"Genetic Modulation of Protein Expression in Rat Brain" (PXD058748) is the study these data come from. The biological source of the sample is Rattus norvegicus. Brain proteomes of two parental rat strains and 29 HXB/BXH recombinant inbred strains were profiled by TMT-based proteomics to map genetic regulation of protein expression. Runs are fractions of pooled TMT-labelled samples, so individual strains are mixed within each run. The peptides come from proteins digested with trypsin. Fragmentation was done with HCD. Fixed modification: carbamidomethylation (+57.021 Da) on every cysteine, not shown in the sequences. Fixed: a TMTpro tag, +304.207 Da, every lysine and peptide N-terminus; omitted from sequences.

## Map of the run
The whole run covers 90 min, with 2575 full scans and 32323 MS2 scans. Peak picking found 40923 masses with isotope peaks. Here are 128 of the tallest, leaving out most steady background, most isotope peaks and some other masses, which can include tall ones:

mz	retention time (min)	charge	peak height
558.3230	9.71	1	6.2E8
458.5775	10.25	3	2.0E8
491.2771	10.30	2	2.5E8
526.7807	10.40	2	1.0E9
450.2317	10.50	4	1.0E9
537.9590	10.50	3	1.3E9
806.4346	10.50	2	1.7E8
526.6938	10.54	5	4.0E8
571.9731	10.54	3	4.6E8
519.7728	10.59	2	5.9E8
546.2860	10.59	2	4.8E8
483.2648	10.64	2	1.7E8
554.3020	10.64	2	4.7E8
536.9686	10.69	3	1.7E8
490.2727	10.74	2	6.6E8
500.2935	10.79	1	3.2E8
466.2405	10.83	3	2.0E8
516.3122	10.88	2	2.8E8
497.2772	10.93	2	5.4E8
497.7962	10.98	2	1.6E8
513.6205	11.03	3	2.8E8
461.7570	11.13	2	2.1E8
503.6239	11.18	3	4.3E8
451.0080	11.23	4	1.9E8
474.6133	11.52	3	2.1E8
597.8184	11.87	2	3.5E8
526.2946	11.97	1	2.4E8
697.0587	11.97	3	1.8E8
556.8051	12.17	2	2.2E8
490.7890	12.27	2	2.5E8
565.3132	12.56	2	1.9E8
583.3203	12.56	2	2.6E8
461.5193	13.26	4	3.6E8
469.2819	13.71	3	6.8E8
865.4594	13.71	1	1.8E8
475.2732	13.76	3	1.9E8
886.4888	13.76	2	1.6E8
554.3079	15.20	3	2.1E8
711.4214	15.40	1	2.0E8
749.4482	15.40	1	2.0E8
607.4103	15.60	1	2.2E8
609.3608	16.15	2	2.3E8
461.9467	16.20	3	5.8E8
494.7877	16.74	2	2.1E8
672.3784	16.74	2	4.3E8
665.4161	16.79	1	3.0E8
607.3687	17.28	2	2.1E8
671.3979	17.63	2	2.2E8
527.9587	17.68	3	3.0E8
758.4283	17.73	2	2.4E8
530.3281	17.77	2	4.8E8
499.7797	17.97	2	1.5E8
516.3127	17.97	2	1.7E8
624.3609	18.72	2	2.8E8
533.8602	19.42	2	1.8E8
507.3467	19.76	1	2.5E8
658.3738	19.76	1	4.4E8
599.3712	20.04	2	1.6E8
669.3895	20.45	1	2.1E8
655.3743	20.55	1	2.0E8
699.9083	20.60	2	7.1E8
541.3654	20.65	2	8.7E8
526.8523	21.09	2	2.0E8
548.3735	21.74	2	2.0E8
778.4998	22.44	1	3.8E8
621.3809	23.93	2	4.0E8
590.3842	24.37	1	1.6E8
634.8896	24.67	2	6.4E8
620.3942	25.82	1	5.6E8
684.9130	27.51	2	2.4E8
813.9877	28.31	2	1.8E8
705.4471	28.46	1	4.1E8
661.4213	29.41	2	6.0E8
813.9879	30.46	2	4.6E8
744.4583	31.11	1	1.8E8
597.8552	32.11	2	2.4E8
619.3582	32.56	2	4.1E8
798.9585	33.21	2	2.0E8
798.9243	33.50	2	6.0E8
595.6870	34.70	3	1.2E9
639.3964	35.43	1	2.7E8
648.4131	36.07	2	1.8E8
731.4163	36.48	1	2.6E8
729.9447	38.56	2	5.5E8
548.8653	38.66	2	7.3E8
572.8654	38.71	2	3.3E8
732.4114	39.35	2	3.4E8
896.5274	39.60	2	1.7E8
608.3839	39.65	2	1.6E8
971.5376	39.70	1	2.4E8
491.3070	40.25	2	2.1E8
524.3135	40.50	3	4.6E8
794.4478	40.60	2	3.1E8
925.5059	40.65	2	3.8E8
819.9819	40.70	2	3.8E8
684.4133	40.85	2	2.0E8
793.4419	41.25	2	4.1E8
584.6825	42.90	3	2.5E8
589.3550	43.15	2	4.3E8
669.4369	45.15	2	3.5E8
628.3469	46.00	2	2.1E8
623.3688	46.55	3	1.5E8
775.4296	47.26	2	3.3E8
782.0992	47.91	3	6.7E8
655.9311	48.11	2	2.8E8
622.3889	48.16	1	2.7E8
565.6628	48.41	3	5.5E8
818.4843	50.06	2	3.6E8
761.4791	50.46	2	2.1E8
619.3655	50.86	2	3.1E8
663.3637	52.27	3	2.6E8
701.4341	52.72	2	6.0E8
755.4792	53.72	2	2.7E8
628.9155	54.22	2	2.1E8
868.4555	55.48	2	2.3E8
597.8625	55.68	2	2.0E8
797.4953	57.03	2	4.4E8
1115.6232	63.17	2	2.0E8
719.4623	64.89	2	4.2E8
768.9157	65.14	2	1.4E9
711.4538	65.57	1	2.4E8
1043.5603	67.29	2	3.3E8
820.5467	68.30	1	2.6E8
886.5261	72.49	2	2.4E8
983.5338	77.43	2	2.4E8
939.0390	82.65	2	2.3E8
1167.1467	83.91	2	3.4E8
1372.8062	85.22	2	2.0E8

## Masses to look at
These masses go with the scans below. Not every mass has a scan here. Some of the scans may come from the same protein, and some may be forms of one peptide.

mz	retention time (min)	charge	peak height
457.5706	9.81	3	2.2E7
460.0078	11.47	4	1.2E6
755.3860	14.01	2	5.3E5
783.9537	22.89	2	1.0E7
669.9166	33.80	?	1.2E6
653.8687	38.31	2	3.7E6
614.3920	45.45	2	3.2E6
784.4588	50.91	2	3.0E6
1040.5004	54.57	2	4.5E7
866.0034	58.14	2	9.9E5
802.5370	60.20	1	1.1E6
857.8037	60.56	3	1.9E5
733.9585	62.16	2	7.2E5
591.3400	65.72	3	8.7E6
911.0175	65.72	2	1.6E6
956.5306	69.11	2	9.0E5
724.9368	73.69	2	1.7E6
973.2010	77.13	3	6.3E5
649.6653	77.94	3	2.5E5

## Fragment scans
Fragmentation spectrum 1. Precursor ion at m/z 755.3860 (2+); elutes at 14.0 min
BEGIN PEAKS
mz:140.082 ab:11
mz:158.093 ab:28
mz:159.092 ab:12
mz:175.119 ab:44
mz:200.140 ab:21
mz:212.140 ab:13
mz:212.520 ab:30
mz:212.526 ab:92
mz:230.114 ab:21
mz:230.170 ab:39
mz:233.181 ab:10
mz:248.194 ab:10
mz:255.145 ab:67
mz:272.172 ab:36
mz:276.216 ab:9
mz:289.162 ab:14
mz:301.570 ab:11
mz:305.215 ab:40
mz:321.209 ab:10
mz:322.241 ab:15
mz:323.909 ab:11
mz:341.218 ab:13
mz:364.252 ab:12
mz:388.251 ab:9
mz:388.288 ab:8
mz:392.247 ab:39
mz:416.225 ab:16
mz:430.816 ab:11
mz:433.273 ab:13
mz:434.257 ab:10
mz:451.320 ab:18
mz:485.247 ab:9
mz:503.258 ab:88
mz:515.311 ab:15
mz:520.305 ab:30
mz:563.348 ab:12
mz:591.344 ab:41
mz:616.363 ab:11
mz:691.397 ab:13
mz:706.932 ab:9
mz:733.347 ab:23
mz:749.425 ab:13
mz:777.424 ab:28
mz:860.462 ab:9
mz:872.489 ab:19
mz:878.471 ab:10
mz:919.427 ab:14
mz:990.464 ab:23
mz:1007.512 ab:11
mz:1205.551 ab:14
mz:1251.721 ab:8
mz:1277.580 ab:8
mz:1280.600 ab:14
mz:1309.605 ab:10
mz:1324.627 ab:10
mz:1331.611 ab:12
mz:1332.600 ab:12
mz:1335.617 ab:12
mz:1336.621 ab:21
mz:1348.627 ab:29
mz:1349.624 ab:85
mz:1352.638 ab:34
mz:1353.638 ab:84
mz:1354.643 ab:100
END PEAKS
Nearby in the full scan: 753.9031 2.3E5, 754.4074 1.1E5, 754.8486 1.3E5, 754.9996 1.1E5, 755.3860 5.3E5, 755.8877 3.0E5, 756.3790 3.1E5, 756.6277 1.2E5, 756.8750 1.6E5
Labelled peaks: 175.12 = y1 +R, 272.17 = y2 +P, 416.23 = y4 +GS, 503.26 = y5 +S, 733.35 = y7 +TE, 919.43 = y8 +W, 990.46 = y9 +A, 392.25 = b1 +S, 520.31 = b2 +Q, 591.34 = b3 +A, 777.42 = b4 +W, 878.47 = b5 +T, 1007.51 = b6 +E, 158.09 = y1-NH3, 255.15 = y2-NH3, 485.25 = y5-H2O, 860.46 = b5-H2O, 364.25 = a1, 563.35 = a3, 749.43 = a4, 159.09 = imm(W), 305.22 = cleaved tag
Assignment: SQAWTESGSPR (firm, 99%)
From: Junction mediating and regulatory protein, p53 cofactor (Jmy, M0R8J3)

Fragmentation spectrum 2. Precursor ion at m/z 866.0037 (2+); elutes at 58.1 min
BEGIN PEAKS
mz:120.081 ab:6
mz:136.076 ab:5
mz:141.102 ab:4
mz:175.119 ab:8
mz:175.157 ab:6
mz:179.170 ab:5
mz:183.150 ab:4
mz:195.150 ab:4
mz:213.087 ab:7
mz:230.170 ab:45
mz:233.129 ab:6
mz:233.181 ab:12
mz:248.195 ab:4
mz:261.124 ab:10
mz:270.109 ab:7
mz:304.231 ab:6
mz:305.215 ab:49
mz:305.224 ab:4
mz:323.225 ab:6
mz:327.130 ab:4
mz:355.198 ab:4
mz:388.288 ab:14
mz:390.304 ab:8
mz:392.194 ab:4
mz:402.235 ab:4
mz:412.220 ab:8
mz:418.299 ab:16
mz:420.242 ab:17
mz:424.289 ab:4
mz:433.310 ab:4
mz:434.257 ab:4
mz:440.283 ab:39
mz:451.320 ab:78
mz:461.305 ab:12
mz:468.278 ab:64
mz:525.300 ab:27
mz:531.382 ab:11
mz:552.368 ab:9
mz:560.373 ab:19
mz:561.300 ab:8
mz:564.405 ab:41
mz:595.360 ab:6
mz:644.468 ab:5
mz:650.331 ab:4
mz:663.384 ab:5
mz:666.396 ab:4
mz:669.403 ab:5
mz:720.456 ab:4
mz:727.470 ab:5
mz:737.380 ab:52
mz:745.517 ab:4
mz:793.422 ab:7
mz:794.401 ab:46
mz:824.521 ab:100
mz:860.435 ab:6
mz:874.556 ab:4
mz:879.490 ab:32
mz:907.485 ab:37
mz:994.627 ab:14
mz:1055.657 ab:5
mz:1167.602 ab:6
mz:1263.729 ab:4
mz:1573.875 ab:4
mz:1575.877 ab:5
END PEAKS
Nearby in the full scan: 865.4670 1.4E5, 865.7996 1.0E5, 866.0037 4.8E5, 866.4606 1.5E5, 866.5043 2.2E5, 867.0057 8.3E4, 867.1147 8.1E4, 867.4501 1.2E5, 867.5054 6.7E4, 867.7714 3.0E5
Labelled peaks: 451.32 = y1 +K, 564.41 = y2 +L, 727.47 = y3 +Y, 824.52 = y4 +P, 994.63 = y6 +GL, 1263.73 = y9 +GPD, 468.28 = b1 +Y, 525.30 = b2 +G, 737.38 = b4 +PD, 794.40 = b5 +G, 907.49 = b6 +L, 1167.60 = b8 +PY, 433.31 = y1-H2O, 440.28 = a1, 879.49 = a6, 213.09 = internal PD, 233.13 = internal PY-CO, 261.12 = internal PY, 270.11 = internal GPD, 327.13 = internal GPDG, 136.08 = imm(Y), 305.22 = cleaved tag
Assignment: YGPDGLPYLK (firm, 99%)
From: Fibroblast growth factor receptor (Fgfr2, F1LSG7)

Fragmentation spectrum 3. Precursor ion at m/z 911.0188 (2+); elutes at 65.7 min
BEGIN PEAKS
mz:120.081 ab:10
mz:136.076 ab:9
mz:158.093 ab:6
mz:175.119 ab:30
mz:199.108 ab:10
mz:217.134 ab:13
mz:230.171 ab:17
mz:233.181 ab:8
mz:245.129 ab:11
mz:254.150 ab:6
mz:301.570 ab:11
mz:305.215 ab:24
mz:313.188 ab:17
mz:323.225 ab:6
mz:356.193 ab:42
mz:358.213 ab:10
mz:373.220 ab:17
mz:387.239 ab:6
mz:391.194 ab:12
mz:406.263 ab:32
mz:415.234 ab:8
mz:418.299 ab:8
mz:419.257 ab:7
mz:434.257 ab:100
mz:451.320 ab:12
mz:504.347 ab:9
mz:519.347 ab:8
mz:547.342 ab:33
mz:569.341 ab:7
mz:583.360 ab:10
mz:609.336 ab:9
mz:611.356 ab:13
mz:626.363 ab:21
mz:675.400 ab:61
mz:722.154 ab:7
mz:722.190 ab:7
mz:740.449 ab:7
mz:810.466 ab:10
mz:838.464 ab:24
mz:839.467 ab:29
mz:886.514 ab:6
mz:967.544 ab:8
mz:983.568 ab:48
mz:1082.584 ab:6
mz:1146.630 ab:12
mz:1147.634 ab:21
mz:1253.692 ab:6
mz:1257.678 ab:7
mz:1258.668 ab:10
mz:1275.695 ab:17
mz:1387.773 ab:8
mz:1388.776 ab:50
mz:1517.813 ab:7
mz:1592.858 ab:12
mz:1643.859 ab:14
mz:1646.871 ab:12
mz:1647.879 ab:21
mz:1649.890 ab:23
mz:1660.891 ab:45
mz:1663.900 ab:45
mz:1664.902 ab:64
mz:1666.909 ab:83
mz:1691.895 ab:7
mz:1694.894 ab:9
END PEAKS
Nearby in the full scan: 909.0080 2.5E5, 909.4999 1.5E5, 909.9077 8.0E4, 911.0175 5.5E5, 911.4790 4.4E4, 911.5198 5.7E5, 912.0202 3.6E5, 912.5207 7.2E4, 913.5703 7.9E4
Labelled peaks: 175.12 = y1 +R, 373.22 = y3 +PT, 569.34 = y5 +PV, 626.36 = y6 +G, 886.51 = y8 +FL, 983.57 = y9 +P, 1146.63 = y10 +Y, 1387.77 = y12 +IQ, 434.26 = b1 +E, 547.34 = b2 +I, 675.40 = b3 +Q, 838.46 = b4 +Y, 1082.58 = b6 +PF, 158.09 = y1-NH3, 356.19 = y3-NH3, 609.34 = y6-NH3, 406.26 = a1, 519.35 = a2, 810.47 = a4, 199.11 = internal PT, 217.13 = internal PF-CO, 245.13 = internal PF, 254.15 = internal GPV, 358.21 = internal PFL, 415.23 = internal PFLG, 611.36 = internal PFLGPV, 120.08 = imm(F), 136.08 = imm(Y), 305.22 = cleaved tag
Assignment: EIQYPFLGPVPTR (firm, 99%)
From: N-alpha-acetyltransferase 25, NatB auxiliary subunit (Naa25, Q6QI44)

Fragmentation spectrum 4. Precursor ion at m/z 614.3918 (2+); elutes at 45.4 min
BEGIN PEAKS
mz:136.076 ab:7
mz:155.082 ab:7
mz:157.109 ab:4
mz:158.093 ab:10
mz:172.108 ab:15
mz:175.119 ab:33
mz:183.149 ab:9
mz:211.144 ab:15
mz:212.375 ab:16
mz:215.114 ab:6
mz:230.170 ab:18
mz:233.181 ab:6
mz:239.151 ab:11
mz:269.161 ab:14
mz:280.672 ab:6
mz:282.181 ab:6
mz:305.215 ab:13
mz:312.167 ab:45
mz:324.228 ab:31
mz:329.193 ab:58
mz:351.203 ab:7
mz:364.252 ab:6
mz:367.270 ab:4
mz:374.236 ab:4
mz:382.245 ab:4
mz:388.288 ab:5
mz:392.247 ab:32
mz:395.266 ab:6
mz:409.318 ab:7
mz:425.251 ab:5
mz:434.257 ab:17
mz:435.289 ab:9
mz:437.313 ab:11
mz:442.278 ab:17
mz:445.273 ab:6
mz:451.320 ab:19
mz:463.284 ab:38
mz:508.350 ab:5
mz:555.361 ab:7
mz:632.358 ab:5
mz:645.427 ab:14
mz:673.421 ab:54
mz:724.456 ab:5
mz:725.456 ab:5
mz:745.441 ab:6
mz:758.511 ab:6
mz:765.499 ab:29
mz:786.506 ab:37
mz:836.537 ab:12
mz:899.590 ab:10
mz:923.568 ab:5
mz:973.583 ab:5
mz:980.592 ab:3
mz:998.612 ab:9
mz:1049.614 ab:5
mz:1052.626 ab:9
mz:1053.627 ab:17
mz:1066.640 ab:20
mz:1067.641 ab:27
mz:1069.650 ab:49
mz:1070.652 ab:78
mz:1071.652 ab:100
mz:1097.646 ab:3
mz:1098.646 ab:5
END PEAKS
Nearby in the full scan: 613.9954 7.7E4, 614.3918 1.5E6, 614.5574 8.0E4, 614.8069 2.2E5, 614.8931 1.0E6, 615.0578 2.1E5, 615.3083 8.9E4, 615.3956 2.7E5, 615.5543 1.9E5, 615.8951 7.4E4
Labelled peaks: 175.12 = y1 +R, 329.19 = y3 +PG, 442.28 = y4 +L, 555.36 = y5 +L, 765.50 = y7 +PL, 836.54 = y8 +A, 392.25 = b1 +S, 463.28 = b2 +A, 673.42 = b4 +PL, 786.51 = b5 +L, 899.59 = b6 +L, 157.11 = y1-H2O, 158.09 = y1-NH3, 215.11 = y2-NH3, 312.17 = y3-NH3, 425.25 = y4-NH3, 445.27 = b2-H2O, 364.25 = a1, 435.29 = a2, 645.43 = a4, 758.51 = a5, 282.18 = internal APL, 324.23 = internal PLL, 395.27 = internal APLL, 437.31 = internal PLLL, 305.22 = cleaved tag
Assignment: SAPLLLPGR (firm, 99%)
From: proton-translocating NAD(P)(+) transhydrogenase (Nnt, A0A8I6A0P0)

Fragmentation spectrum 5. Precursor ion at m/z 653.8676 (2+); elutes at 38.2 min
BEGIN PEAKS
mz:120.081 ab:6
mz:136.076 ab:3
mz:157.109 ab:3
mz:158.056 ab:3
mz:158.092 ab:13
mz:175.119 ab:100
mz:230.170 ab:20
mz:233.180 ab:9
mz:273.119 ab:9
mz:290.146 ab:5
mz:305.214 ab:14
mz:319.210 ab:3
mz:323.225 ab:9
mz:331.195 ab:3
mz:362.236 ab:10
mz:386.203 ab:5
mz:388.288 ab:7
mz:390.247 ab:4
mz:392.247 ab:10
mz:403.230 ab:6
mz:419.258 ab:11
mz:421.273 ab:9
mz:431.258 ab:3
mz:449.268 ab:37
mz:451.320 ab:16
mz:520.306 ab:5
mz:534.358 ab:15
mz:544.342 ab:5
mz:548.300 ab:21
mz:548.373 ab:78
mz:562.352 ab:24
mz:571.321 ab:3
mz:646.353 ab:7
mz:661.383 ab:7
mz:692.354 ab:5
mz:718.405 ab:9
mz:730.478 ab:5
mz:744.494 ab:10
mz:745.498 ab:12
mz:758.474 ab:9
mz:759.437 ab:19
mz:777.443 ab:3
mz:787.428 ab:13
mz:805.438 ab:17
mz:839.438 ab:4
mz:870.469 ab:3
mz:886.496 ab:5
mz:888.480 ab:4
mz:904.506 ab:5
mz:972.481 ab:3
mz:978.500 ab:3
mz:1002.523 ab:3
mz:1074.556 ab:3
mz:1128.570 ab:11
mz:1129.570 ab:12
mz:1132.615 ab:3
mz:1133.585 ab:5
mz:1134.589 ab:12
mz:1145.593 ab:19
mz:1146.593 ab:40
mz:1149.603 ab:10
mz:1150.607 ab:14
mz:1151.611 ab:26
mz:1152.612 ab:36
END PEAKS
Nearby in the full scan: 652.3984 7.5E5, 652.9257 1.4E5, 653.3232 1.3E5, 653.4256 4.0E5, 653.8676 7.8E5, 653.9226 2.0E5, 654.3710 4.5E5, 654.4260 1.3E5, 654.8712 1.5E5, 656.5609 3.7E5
Labelled peaks: 175.12 = y1 +R, 290.15 = y2 +D, 403.23 = y3 +L, 646.35 = y6 +GSV, 759.44 = y7 +L, 888.48 = y8 +E, 419.26 = b1 +N, 548.30 = b2 +E, 661.38 = b3 +L, 718.41 = b4 +G, 805.44 = b5 +S, 904.51 = b6 +V, 1132.62 = b8 +LD, 157.11 = y1-H2O, 158.09 = y1-NH3, 273.12 = y2-NH3, 386.20 = y3-NH3, 571.32 = y5-H2O, 870.47 = y8-H2O, 787.43 = b5-H2O, 886.50 = b6-H2O, 520.31 = a2, 777.44 = a5, 305.21 = cleaved tag
Assignment: NELGSVLDR (firm, 99%)
From: Ankyrin repeat domain 29 (Ankrd29, A0A8I6A693)

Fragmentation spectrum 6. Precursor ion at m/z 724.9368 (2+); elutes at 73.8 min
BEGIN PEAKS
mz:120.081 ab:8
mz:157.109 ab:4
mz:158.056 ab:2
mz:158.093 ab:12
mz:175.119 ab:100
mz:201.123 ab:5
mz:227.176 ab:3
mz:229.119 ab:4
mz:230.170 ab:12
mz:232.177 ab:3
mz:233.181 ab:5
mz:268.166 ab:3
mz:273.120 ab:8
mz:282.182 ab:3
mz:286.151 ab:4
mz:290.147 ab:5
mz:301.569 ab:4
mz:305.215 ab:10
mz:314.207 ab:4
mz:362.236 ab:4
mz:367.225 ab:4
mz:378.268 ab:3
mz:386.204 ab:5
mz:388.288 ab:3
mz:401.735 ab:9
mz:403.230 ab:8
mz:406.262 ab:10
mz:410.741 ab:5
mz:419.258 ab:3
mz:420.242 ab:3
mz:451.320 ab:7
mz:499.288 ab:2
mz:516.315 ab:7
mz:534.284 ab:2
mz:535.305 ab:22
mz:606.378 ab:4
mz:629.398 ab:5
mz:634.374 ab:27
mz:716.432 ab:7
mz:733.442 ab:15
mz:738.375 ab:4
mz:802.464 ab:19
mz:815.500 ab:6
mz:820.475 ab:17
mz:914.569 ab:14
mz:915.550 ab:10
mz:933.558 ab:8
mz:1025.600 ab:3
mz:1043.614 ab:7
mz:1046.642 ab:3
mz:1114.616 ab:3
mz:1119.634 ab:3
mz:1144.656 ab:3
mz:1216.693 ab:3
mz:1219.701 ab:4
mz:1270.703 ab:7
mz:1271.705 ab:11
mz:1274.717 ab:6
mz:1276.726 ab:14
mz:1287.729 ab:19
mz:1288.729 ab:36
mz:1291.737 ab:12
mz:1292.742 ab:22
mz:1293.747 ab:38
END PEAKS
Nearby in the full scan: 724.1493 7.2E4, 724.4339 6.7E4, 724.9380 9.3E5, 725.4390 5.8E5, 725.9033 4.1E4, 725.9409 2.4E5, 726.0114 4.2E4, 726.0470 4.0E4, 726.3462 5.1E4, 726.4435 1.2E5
Labelled peaks: 175.12 = y1 +R, 290.15 = y2 +D, 403.23 = y3 +L, 516.32 = y4 +L, 629.40 = y5 +L, 716.43 = y6 +S, 815.50 = y7 +V, 914.57 = y8 +V, 1043.61 = y9 +E, 406.26 = b1 +T, 535.31 = b2 +E, 634.37 = b3 +V, 733.44 = b4 +V, 820.48 = b5 +S, 933.56 = b6 +L, 1046.64 = b7 +L, 157.11 = y1-H2O, 158.09 = y1-NH3, 273.12 = y2-NH3, 386.20 = y3-NH3, 499.29 = y4-NH3, 1025.60 = y9-H2O, 802.46 = b5-H2O, 915.55 = b6-H2O, 378.27 = a1, 606.38 = a3, 201.12 = internal SL, 227.18 = internal LL, 229.12 = internal EV, 314.21 = internal SLL, 305.22 = cleaved tag
Assignment: TEVVSLLLDR (firm, 99%)
From: Ankyrin repeat domain-containing protein 17 (Ankrd17, A0A8I6AAR9)

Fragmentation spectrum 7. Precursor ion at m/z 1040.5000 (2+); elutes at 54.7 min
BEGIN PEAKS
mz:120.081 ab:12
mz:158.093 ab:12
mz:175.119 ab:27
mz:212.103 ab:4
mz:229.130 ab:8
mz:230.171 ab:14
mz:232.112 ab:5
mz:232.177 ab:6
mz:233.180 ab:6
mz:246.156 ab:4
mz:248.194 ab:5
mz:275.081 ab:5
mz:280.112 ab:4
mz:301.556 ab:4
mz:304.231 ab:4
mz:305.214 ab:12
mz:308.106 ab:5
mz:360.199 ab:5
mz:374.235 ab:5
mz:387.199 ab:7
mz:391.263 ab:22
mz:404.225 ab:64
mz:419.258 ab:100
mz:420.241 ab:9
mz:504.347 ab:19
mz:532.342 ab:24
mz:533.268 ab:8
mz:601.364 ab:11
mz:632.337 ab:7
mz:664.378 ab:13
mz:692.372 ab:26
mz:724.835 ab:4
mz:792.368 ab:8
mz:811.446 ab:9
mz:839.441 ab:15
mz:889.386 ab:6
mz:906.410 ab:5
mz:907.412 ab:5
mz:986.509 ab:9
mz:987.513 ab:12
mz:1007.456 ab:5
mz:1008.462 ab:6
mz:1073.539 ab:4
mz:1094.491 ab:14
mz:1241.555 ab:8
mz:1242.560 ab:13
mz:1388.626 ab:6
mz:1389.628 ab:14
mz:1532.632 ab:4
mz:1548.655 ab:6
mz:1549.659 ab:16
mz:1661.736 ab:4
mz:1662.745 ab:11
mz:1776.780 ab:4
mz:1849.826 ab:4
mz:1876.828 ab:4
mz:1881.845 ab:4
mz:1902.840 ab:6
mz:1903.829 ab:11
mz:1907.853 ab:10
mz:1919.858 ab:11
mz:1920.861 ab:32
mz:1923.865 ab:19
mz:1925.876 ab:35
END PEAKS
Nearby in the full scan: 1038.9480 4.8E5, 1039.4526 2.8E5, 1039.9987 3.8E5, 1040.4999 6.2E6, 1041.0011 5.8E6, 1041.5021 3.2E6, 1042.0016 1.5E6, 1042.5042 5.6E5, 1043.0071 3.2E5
Labelled peaks: 175.12 = y1 +R, 246.16 = y2 +A, 404.23 = y4 +GT, 533.27 = y5 +E, 632.34 = y6 +V, 792.37 = y7 +C, 906.41 = y8 +N, 1007.46 = y9 +T, 1094.49 = y10 +S, 1241.56 = y11 +F, 1388.63 = y12 +F, 1548.66 = y13 +C, 1661.74 = y14 +I, 419.26 = b1 +N, 532.34 = b2 +I, 692.37 = b3 +C, 839.44 = b4 +F, 986.51 = b5 +F, 1073.54 = b6 +S, 158.09 = y1-NH3, 229.13 = y2-NH3, 387.20 = y4-NH3, 889.39 = y8-NH3, 391.26 = a1, 504.35 = a2, 664.38 = a3, 811.45 = a4, 275.08 = internal NC, 280.11 = internal CF-CO, 308.11 = internal CF, 120.08 = imm(F), 305.21 = cleaved tag, 907.41 = y8 13C
Assignment: NICFFSTNCVEGTAR (firm, 99%)
From: Sodium/potassium-transporting ATPase subunit alpha-2 (Atp1a2, P06686)

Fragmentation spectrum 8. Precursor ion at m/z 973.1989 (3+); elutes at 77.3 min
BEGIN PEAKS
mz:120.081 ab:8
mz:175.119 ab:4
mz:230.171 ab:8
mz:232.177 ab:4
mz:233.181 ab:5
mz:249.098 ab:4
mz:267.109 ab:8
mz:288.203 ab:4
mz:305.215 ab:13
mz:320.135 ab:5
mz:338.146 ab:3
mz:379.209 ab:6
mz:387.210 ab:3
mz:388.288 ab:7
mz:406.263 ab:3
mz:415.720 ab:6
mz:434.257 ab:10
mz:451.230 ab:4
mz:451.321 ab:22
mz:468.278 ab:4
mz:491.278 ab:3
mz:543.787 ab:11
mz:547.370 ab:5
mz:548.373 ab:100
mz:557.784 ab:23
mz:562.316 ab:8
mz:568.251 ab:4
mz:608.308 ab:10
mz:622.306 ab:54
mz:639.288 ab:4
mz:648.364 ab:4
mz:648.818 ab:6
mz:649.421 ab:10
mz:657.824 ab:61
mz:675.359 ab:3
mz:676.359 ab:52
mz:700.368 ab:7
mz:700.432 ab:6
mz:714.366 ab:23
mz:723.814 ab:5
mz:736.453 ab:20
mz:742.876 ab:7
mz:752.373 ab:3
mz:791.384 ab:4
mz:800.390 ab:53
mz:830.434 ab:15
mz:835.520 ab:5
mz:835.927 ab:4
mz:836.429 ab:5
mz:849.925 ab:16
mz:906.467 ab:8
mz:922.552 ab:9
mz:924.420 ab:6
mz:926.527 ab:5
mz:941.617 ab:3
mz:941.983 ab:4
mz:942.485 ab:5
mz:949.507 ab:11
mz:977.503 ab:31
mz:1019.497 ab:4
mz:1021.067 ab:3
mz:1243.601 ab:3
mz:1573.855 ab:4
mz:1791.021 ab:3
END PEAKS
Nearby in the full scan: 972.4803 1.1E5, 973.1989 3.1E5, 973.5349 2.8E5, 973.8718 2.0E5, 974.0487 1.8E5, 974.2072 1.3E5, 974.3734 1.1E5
Labelled peaks: 451.32 = y1 +K, 548.37 = y2 +P, 649.42 = y3 +T, 736.45 = y4 +S, 835.52 = y5 +V, 922.55 = y6 +S, 434.26 = b1 +E, 491.28 = b2 +G, 562.32 = b3 +A, 676.36 = b4 +N, 830.43 = b6 +PG, 977.50 = b7 +F, 557.78 = b8^2 +H, 1243.60 = b9 +E, 622.31 = b9^2, 657.82 = b10^2 +A, 714.37 = b11^2 +I, 742.88 = b12^2 +G, 800.39 = b13^2 +D, 849.93 = b14^2 +V, 906.47 = b15^2 +L, 941.98 = b16^2 +A, 648.82 = b10-H2O^2, 791.38 = b13-H2O^2, 406.26 = a1, 648.36 = a4, 949.51 = a7, 249.10 = internal HE-H2O, 267.11 = internal HE, 320.14 = internal HEA-H2O, 338.15 = internal HEA, 451.23 = internal HEAI, 568.25 = internal PGFHE, 639.29 = internal PGFHEA, 120.08 = imm(F), 305.22 = cleaved tag, 942.49 = b16^2 13C
Assignment: EGANPGFHEAIGDVLALSVSTPK (firm, 99%)
From: Angiotensin-converting enzyme (Ace, P47820)

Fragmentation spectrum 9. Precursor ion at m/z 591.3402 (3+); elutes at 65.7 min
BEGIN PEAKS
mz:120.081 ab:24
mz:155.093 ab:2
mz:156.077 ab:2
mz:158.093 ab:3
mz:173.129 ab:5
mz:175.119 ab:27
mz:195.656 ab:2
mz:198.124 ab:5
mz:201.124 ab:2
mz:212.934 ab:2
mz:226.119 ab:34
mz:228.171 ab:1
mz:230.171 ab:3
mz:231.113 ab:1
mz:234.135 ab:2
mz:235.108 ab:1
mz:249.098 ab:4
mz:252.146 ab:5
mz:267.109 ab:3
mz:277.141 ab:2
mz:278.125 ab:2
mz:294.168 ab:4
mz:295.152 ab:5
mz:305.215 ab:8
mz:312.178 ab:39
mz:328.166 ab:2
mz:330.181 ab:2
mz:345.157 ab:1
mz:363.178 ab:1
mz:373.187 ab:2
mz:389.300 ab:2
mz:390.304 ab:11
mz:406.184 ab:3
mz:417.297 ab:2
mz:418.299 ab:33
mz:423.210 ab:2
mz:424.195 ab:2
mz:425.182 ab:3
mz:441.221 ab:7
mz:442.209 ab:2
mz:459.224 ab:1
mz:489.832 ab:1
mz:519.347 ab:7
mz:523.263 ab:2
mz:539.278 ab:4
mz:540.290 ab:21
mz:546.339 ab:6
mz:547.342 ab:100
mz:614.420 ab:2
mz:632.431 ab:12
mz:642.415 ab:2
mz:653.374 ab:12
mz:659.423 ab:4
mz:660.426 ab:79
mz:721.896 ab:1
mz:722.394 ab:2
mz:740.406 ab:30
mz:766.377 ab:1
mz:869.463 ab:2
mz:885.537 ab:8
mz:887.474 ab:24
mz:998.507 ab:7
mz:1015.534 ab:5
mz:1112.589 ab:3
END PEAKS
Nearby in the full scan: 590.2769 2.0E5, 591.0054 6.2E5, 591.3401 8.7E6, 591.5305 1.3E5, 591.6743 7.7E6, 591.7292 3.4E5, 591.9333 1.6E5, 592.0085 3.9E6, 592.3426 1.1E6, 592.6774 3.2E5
Labelled peaks: 175.12 = y1 +R, 312.18 = y2 +H, 441.22 = y3 +E, 540.29 = y4 +V, 653.37 = y5 +I, 740.41 = y6 +S, 887.47 = y7 +F, 1015.53 = y8 +Q, 1112.59 = y9 +P, 418.30 = b1 +I, 547.34 = b2 +E, 660.43 = b3 +L, 885.54 = b5 +PQ, 158.09 = y1-NH3, 294.17 = y2-H2O, 295.15 = y2-NH3, 423.21 = y3-H2O, 424.20 = y3-NH3, 523.26 = y4-NH3, 722.39 = y6-H2O, 869.46 = y7-H2O, 998.51 = y8-NH3, 642.42 = b3-H2O, 390.30 = a1, 519.35 = a2, 632.43 = a3, 173.13 = internal SI-CO, 198.12 = internal PQ-CO, 201.12 = internal SI, 226.12 = internal PQ, 235.11 = internal FS, 249.10 = internal EH-H2O, 267.11 = internal EH, 373.19 = internal PQF, 120.08 = imm(F), 305.22 = cleaved tag
Assignment: IELPQFSIVEHR (firm, 99%)
From: Gamma-aminobutyric acid receptor subunit beta-3 (Gabrb3, P63079)

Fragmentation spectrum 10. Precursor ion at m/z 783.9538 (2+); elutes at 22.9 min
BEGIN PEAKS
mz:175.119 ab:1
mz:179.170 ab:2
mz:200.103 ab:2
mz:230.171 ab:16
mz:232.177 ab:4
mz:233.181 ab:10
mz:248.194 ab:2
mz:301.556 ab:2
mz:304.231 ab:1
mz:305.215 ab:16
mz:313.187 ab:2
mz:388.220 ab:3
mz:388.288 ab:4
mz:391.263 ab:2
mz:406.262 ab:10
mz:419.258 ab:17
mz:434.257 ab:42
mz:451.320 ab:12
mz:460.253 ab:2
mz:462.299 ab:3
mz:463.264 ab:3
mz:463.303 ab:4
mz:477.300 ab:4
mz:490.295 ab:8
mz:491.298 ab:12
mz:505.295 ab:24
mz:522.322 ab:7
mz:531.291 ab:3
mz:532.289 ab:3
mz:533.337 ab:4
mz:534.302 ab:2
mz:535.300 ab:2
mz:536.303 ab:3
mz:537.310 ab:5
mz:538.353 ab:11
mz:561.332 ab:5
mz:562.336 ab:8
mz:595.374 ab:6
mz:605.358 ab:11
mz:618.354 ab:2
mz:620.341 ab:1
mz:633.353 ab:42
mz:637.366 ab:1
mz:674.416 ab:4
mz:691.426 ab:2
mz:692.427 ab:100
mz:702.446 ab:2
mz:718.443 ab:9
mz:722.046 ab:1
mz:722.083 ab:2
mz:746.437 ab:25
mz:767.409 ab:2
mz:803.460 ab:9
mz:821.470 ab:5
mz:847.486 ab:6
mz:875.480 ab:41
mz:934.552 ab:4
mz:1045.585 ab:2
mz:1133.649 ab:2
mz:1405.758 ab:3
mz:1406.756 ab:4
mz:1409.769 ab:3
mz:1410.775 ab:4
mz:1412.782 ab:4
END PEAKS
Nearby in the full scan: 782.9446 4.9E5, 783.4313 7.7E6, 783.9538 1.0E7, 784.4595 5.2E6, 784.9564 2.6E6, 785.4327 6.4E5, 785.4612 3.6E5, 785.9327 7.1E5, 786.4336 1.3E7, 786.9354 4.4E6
Labelled peaks: 451.32 = y1 +K, 538.35 = y2 +S, 595.37 = y3 +G, 692.43 = y4 +P, 821.47 = y5 +E, 934.55 = y6 +L, 1133.65 = y8 +AQ, 434.26 = b1 +E, 505.30 = b2 +A, 633.35 = b3 +Q, 746.44 = b4 +L, 875.48 = b5 +E, 674.42 = y4-H2O, 803.46 = y5-H2O, 1045.59 = y7-NH3, 406.26 = a1, 477.30 = a2, 605.36 = a3, 718.44 = a4, 847.49 = a5, 200.10 = internal AQ, 313.19 = internal AQL, 305.22 = cleaved tag
Assignment: EAQLEPGSK (firm, 99%)
From: THUMP domain containing 1 (AABR07005588.1, A0ABK0LET2)

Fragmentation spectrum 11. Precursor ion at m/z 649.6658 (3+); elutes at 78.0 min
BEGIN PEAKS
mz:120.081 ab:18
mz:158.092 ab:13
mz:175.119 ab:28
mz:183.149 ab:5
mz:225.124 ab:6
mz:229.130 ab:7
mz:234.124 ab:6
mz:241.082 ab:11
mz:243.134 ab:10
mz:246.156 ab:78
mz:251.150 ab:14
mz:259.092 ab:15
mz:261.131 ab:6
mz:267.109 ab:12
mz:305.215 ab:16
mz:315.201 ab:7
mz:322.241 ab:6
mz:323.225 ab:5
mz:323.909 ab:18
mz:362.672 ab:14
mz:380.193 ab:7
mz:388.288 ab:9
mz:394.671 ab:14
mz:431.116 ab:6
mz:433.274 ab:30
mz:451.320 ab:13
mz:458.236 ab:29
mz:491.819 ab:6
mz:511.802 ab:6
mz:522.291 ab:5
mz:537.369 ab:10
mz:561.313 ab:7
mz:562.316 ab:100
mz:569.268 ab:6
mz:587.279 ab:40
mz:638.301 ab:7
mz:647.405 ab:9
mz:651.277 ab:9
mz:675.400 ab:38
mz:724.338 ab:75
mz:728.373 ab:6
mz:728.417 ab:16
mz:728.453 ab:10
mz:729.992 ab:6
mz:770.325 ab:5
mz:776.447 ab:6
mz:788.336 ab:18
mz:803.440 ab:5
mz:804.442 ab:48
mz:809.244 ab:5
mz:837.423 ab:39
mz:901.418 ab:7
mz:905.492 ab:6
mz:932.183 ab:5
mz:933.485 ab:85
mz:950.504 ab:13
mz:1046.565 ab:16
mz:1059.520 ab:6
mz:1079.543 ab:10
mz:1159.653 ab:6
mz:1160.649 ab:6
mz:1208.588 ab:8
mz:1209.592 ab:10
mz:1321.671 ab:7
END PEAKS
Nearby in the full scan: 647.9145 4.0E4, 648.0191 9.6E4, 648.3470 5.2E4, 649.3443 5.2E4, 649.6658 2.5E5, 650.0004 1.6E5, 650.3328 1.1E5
Labelled peaks: 175.12 = y1 +R, 246.16 = y2 +A, 651.28 = y5 +EM[+15.9949]E, 788.34 = y6 +H, 394.67 = y6^2, 901.42 = y7 +L, 433.27 = b1 +Q, 562.32 = b2 +E, 675.40 = b3 +L, 804.44 = b4 +E, 933.49 = b5 +E, 1046.57 = b6 +I, 1159.65 = b7 +L, 158.09 = y1-NH3, 229.13 = y2-NH3, 458.24 = y4-CH4SO, 587.28 = y5-CH4SO, 724.34 = y6-CH4SO, 770.33 = y6-H2O, 362.67 = y6-CH4SO^2, 837.42 = y7-CH4SO, 950.50 = y8-CH4SO, 1079.54 = y9-CH4SO, 1208.59 = y10-CH4SO, 1321.67 = y11-CH4SO, 647.41 = a3, 776.45 = a4, 905.49 = a5, 225.12 = internal EL-H2O, 241.08 = internal EE-H2O, 243.13 = internal EL, 251.15 = internal LH, 259.09 = internal EE, 267.11 = internal HE, 380.19 = internal LHE, 305.22 = cleaved tag, 1160.65 = b7 13C, 1209.59 = y10-CH4SO 13C
Assignment: QELEEILHEM[+15.9949]EAR (firm, 99%)
From: Myosin heavy chain 11 (Myh11, A0A8I5ZNN9)

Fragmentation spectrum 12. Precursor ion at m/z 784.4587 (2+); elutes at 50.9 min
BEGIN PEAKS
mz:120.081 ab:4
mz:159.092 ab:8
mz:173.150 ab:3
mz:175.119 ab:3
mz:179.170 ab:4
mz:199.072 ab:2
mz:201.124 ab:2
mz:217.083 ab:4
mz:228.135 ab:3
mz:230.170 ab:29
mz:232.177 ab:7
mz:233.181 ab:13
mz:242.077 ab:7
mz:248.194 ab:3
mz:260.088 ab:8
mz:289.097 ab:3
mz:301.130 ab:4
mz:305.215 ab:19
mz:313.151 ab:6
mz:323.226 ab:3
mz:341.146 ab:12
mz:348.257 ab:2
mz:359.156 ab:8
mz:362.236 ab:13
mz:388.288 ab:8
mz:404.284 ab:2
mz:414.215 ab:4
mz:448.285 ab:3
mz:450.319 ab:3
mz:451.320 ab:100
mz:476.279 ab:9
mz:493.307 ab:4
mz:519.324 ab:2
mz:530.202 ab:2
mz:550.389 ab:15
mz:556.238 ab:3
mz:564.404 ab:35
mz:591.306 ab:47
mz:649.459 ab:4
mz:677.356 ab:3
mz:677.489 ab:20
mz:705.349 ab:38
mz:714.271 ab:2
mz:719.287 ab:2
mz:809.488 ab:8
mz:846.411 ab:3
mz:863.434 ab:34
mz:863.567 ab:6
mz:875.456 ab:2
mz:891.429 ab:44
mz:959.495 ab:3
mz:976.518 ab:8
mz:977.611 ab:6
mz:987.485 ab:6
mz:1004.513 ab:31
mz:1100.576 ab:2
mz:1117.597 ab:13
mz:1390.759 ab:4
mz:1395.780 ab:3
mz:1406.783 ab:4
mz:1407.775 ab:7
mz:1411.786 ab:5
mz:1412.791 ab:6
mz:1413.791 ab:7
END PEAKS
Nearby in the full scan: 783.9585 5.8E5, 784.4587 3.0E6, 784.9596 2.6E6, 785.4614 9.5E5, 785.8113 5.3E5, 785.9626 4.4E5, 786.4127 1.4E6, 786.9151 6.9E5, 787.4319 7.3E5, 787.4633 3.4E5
Labelled peaks: 451.32 = y1 +K, 564.40 = y2 +I, 677.49 = y3 +L, 863.57 = y4 +W, 977.61 = y5 +N, 362.24 = b1 +G, 476.28 = b2 +N, 591.31 = b3 +D, 705.35 = b4 +N, 891.43 = b5 +W, 1004.51 = b6 +L, 1117.60 = b7 +I, 987.49 = b6-NH3, 1100.58 = b7-NH3, 448.29 = a2, 677.36 = a4, 863.43 = a5, 976.52 = a6, 301.13 = internal NW, 414.22 = internal NWL, 530.20 = internal NDNW, 159.09 = imm(W), 305.22 = cleaved tag
Assignment: GNDNWLIK (firm, 99%)
From: Phosphatidylinositol 4-kinase type 2-alpha (Pi4k2a, Q99M64)

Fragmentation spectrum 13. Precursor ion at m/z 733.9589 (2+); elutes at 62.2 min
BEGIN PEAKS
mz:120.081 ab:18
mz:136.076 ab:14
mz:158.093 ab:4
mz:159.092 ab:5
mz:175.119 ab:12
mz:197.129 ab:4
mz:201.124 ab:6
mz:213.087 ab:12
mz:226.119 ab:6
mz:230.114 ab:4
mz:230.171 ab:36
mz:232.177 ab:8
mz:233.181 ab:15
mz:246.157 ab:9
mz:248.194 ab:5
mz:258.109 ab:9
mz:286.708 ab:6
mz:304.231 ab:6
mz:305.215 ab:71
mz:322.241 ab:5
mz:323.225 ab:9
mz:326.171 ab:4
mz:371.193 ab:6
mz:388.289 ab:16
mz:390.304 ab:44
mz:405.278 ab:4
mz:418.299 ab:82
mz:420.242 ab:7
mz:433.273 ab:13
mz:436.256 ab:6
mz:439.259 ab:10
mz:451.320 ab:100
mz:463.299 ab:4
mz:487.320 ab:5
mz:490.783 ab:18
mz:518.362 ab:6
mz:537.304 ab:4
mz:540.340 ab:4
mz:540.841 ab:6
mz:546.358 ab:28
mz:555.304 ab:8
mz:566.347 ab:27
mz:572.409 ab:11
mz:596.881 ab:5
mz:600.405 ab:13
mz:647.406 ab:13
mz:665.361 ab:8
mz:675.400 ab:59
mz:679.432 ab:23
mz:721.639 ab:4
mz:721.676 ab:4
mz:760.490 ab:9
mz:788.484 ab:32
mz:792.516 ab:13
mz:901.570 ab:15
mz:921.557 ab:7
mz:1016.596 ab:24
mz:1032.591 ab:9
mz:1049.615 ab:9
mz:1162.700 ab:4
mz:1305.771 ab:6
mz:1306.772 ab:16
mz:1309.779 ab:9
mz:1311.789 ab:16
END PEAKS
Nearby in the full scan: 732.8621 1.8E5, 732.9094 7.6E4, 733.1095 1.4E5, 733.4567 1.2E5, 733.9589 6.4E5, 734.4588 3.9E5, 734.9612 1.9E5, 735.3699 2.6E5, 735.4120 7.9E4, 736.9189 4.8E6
Labelled peaks: 451.32 = y1 +K, 566.35 = y2 +D, 679.43 = y3 +L, 792.52 = y4 +L, 921.56 = y5 +E, 1049.62 = y6 +Q, 418.30 = b1 +I, 546.36 = b2 +Q, 675.40 = b3 +E, 788.48 = b4 +L, 901.57 = b5 +L, 1016.60 = b6 +D, 1032.59 = y6-NH3, 390.30 = a1, 518.36 = a2, 647.41 = a3, 760.49 = a4, 230.11 = internal QE-CO, 258.11 = internal QE, 371.19 = internal QEL, 305.22 = cleaved tag
Assignment: IQELLDK (firm, 98%)
From: Junction mediating and regulatory protein, p53 cofactor (Jmy, M0R8J3)

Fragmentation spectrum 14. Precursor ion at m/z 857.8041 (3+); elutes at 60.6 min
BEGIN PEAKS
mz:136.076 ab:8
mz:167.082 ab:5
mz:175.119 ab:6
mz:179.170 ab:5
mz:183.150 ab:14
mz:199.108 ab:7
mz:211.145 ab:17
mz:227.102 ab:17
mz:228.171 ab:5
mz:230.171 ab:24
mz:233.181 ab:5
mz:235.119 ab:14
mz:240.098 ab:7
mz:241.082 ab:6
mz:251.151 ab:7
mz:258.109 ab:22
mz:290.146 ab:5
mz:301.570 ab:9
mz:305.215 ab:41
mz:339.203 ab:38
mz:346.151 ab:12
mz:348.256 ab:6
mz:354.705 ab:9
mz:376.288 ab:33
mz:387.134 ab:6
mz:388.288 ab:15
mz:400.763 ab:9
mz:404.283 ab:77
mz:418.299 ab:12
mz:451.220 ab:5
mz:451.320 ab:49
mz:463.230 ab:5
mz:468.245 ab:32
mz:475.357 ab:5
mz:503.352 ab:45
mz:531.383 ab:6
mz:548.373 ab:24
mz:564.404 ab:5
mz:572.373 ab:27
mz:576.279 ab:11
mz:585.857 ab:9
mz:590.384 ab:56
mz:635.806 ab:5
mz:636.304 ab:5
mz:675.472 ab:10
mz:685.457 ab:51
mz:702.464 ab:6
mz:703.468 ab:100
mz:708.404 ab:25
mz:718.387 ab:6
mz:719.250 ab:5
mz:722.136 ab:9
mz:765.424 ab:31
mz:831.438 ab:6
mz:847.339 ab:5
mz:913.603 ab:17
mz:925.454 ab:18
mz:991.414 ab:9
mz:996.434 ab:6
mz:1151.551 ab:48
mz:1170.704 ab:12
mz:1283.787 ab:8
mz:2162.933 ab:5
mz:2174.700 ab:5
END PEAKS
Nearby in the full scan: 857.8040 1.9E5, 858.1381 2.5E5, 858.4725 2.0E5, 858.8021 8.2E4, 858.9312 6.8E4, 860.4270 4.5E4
Labelled peaks: 451.32 = y1 +K, 708.40 = y3 +PC, 354.71 = y3^2, 765.42 = y4 +G, 925.45 = y5 +C, 463.23 = y5^2, 1151.55 = y7 +PE, 576.28 = y7^2, 404.28 = b1 +V, 503.35 = b2 +V, 590.38 = b3 +S, 703.47 = b4 +L, 913.60 = b6 +PL, 1170.70 = b8 +QE, 1283.79 = b9 +I, 635.81 = y8-H2O^2, 572.37 = b3-H2O, 685.46 = b4-H2O, 376.29 = a1, 475.36 = a2, 675.47 = a4, 183.15 = internal LP-CO, 199.11 = internal PE-CO, 211.15 = internal LP, 227.10 = internal PE, 235.12 = internal HP, 240.10 = internal QE-H2O, 251.15 = internal IH, 258.11 = internal QE, 339.20 = internal PLQ, 387.13 = internal PEC, 468.25 = internal PLQE, 718.39 = internal PLQEIH, 305.22 = cleaved tag, 636.30 = y8-H2O^2 13C
Assignment: VVSLPLQEIHPECGPCK (firm, 99%)
From: General transcription factor 3C polypeptide 1 (Gtf3c1, Q63505)

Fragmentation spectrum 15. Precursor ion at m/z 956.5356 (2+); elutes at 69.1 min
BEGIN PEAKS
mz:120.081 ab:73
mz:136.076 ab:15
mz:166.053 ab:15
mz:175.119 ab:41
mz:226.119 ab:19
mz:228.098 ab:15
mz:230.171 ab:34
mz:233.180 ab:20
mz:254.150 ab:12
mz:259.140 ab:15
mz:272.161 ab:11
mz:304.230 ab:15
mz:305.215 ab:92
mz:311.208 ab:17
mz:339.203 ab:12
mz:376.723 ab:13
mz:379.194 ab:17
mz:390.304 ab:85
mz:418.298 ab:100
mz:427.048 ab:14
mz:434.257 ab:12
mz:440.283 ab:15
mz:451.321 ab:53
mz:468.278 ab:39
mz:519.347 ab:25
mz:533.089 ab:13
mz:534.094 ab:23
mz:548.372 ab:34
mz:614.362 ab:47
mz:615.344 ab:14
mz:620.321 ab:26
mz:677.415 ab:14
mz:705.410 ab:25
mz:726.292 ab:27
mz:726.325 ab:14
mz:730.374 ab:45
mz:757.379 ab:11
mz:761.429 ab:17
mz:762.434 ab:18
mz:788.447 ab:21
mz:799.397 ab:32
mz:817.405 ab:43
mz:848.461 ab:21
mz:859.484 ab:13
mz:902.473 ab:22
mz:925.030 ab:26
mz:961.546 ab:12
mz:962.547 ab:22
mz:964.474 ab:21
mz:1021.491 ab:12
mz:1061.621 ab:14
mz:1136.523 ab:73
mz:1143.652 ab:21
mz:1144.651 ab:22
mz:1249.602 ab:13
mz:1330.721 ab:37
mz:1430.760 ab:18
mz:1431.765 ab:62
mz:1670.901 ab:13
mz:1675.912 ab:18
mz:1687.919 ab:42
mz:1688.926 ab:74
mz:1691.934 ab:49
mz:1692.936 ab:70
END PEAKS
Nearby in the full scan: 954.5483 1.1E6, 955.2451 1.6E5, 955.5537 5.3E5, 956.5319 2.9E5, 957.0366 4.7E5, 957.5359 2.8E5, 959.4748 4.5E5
Labelled peaks: 175.12 = y1 +R, 614.36 = y6, 761.43 = y7 +F, 848.46 = y8 +S, 961.55 = y9 +L, 418.30 = b1 +I, 519.35 = b2 +T, 705.41 = b4 +GE, 259.14 = y2-NH3, 1143.65 = y11-CH4SO, 1430.76 = y14-CH4SO, 788.45 = b5-CH4SO, 390.30 = a1, 548.37 = a3, 677.42 = a4, 226.12 = internal PAG, 254.15 = internal GIT-H2O, 272.16 = internal GIT, 339.20 = internal PAGI, 120.08 = imm(F), 305.22 = cleaved tag, 1144.65 = y11-CH4SO 13C
Assignment: ITGEM[+15.9949]VLSFPAGITR (firm, 99%)
From: SH3-containing GRB2-like protein 3-interacting protein 1 (Sgip1, P0DJJ3)

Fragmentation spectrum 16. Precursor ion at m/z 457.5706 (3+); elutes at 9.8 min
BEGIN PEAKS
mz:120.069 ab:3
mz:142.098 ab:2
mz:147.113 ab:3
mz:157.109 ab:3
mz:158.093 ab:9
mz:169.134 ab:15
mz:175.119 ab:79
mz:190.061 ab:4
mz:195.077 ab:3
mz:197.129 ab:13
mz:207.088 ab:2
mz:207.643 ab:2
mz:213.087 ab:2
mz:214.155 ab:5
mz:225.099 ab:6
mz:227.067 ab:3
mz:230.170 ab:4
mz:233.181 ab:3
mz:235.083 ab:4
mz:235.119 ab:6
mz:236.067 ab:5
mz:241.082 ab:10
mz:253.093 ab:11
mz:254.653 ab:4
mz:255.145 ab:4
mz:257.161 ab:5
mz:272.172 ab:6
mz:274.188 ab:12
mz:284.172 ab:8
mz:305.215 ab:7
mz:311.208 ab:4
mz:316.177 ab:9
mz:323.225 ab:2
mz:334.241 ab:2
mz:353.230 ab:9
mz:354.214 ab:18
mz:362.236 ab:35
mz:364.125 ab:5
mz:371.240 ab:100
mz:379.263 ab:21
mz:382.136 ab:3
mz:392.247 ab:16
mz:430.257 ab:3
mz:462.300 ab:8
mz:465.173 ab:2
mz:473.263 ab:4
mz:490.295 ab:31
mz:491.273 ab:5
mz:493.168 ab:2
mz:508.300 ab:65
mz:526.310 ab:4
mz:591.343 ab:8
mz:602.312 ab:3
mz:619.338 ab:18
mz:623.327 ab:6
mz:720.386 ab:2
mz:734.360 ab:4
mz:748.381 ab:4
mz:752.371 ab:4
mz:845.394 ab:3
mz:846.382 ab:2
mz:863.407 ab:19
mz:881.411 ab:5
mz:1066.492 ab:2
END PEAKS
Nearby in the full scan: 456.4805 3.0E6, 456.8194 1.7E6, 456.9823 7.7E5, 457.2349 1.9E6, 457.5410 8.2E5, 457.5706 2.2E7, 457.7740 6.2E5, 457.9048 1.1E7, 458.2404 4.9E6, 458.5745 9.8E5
Labelled peaks: 175.12 = y1 +R, 274.19 = y2 +V, 371.24 = y3 +P, 508.30 = y4 +H, 254.65 = y4^2, 623.33 = y5 +D, 752.37 = y6 +E, 881.41 = y7 +E, 362.24 = b1 +G, 490.30 = b2 +Q, 619.34 = b3 +E, 748.38 = b4 +E, 863.41 = b5 +D, 157.11 = y1-H2O, 158.09 = y1-NH3, 257.16 = y2-NH3, 353.23 = y3-H2O, 354.21 = y3-NH3, 491.27 = y4-NH3, 734.36 = y6-H2O, 602.31 = b3-NH3, 845.39 = b5-H2O, 846.38 = b5-NH3, 334.24 = a1, 462.30 = a2, 591.34 = a3, 720.39 = a4, 169.13 = internal PV-CO, 197.13 = internal PV, 225.10 = internal DH-CO, 235.12 = internal HP, 253.09 = internal DH, 364.13 = internal EDH-H2O, 382.14 = internal EDH, 305.22 = cleaved tag
Assignment: GQEEDHPVR (firm, 99%)
From: Bifunctional apoptosis regulator (Bfar, Q5PQN2)

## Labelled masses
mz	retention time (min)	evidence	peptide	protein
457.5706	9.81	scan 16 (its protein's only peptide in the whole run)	GQEEDHPVR	Bfar (rests on one peptide)
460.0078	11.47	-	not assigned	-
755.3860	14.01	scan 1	SQAWTESGSPR	Jmy
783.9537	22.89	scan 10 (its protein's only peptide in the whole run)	EAQLEPGSK	THUMP domain containing 1 (A0ABK0LET2) (rests on one peptide)
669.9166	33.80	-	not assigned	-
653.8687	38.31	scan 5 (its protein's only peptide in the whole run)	NELGSVLDR	Ankrd29 (rests on one peptide)
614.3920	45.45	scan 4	SAPLLLPGR	Nnt
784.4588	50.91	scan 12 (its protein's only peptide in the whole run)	GNDNWLIK	Pi4k2a (rests on one peptide)
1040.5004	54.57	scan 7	NICFFSTNCVEGTAR	Atp1a2
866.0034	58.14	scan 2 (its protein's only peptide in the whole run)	YGPDGLPYLK	Fgfr2 (rests on one peptide)
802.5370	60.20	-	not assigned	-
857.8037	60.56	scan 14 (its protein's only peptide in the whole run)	VVSLPLQEIHPECGPCK	Gtf3c1 (rests on one peptide)
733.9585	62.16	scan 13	IQELLDK	Jmy
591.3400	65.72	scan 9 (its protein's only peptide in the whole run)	IELPQFSIVEHR	Gabrb3 (rests on one peptide)
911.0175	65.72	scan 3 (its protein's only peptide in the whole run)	EIQYPFLGPVPTR	Naa25 (rests on one peptide)
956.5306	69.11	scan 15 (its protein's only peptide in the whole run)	ITGEM[+15.9949]VLSFPAGITR	Sgip1 (rests on one peptide)
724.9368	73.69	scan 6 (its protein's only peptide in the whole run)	TEVVSLLLDR	Ankrd17 (rests on one peptide)
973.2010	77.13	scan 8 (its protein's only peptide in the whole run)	EGANPGFHEAIGDVLALSVSTPK	Ace (rests on one peptide)
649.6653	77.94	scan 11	QELEEILHEM[+15.9949]EAR	Myh11

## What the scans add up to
- Scans 1 and 13: 2 peptides of Junction mediating and regulatory protein, p53 cofactor (Jmy, M0R8J3). These scans cover residues 99-109 and 329-335 of its 978 residues.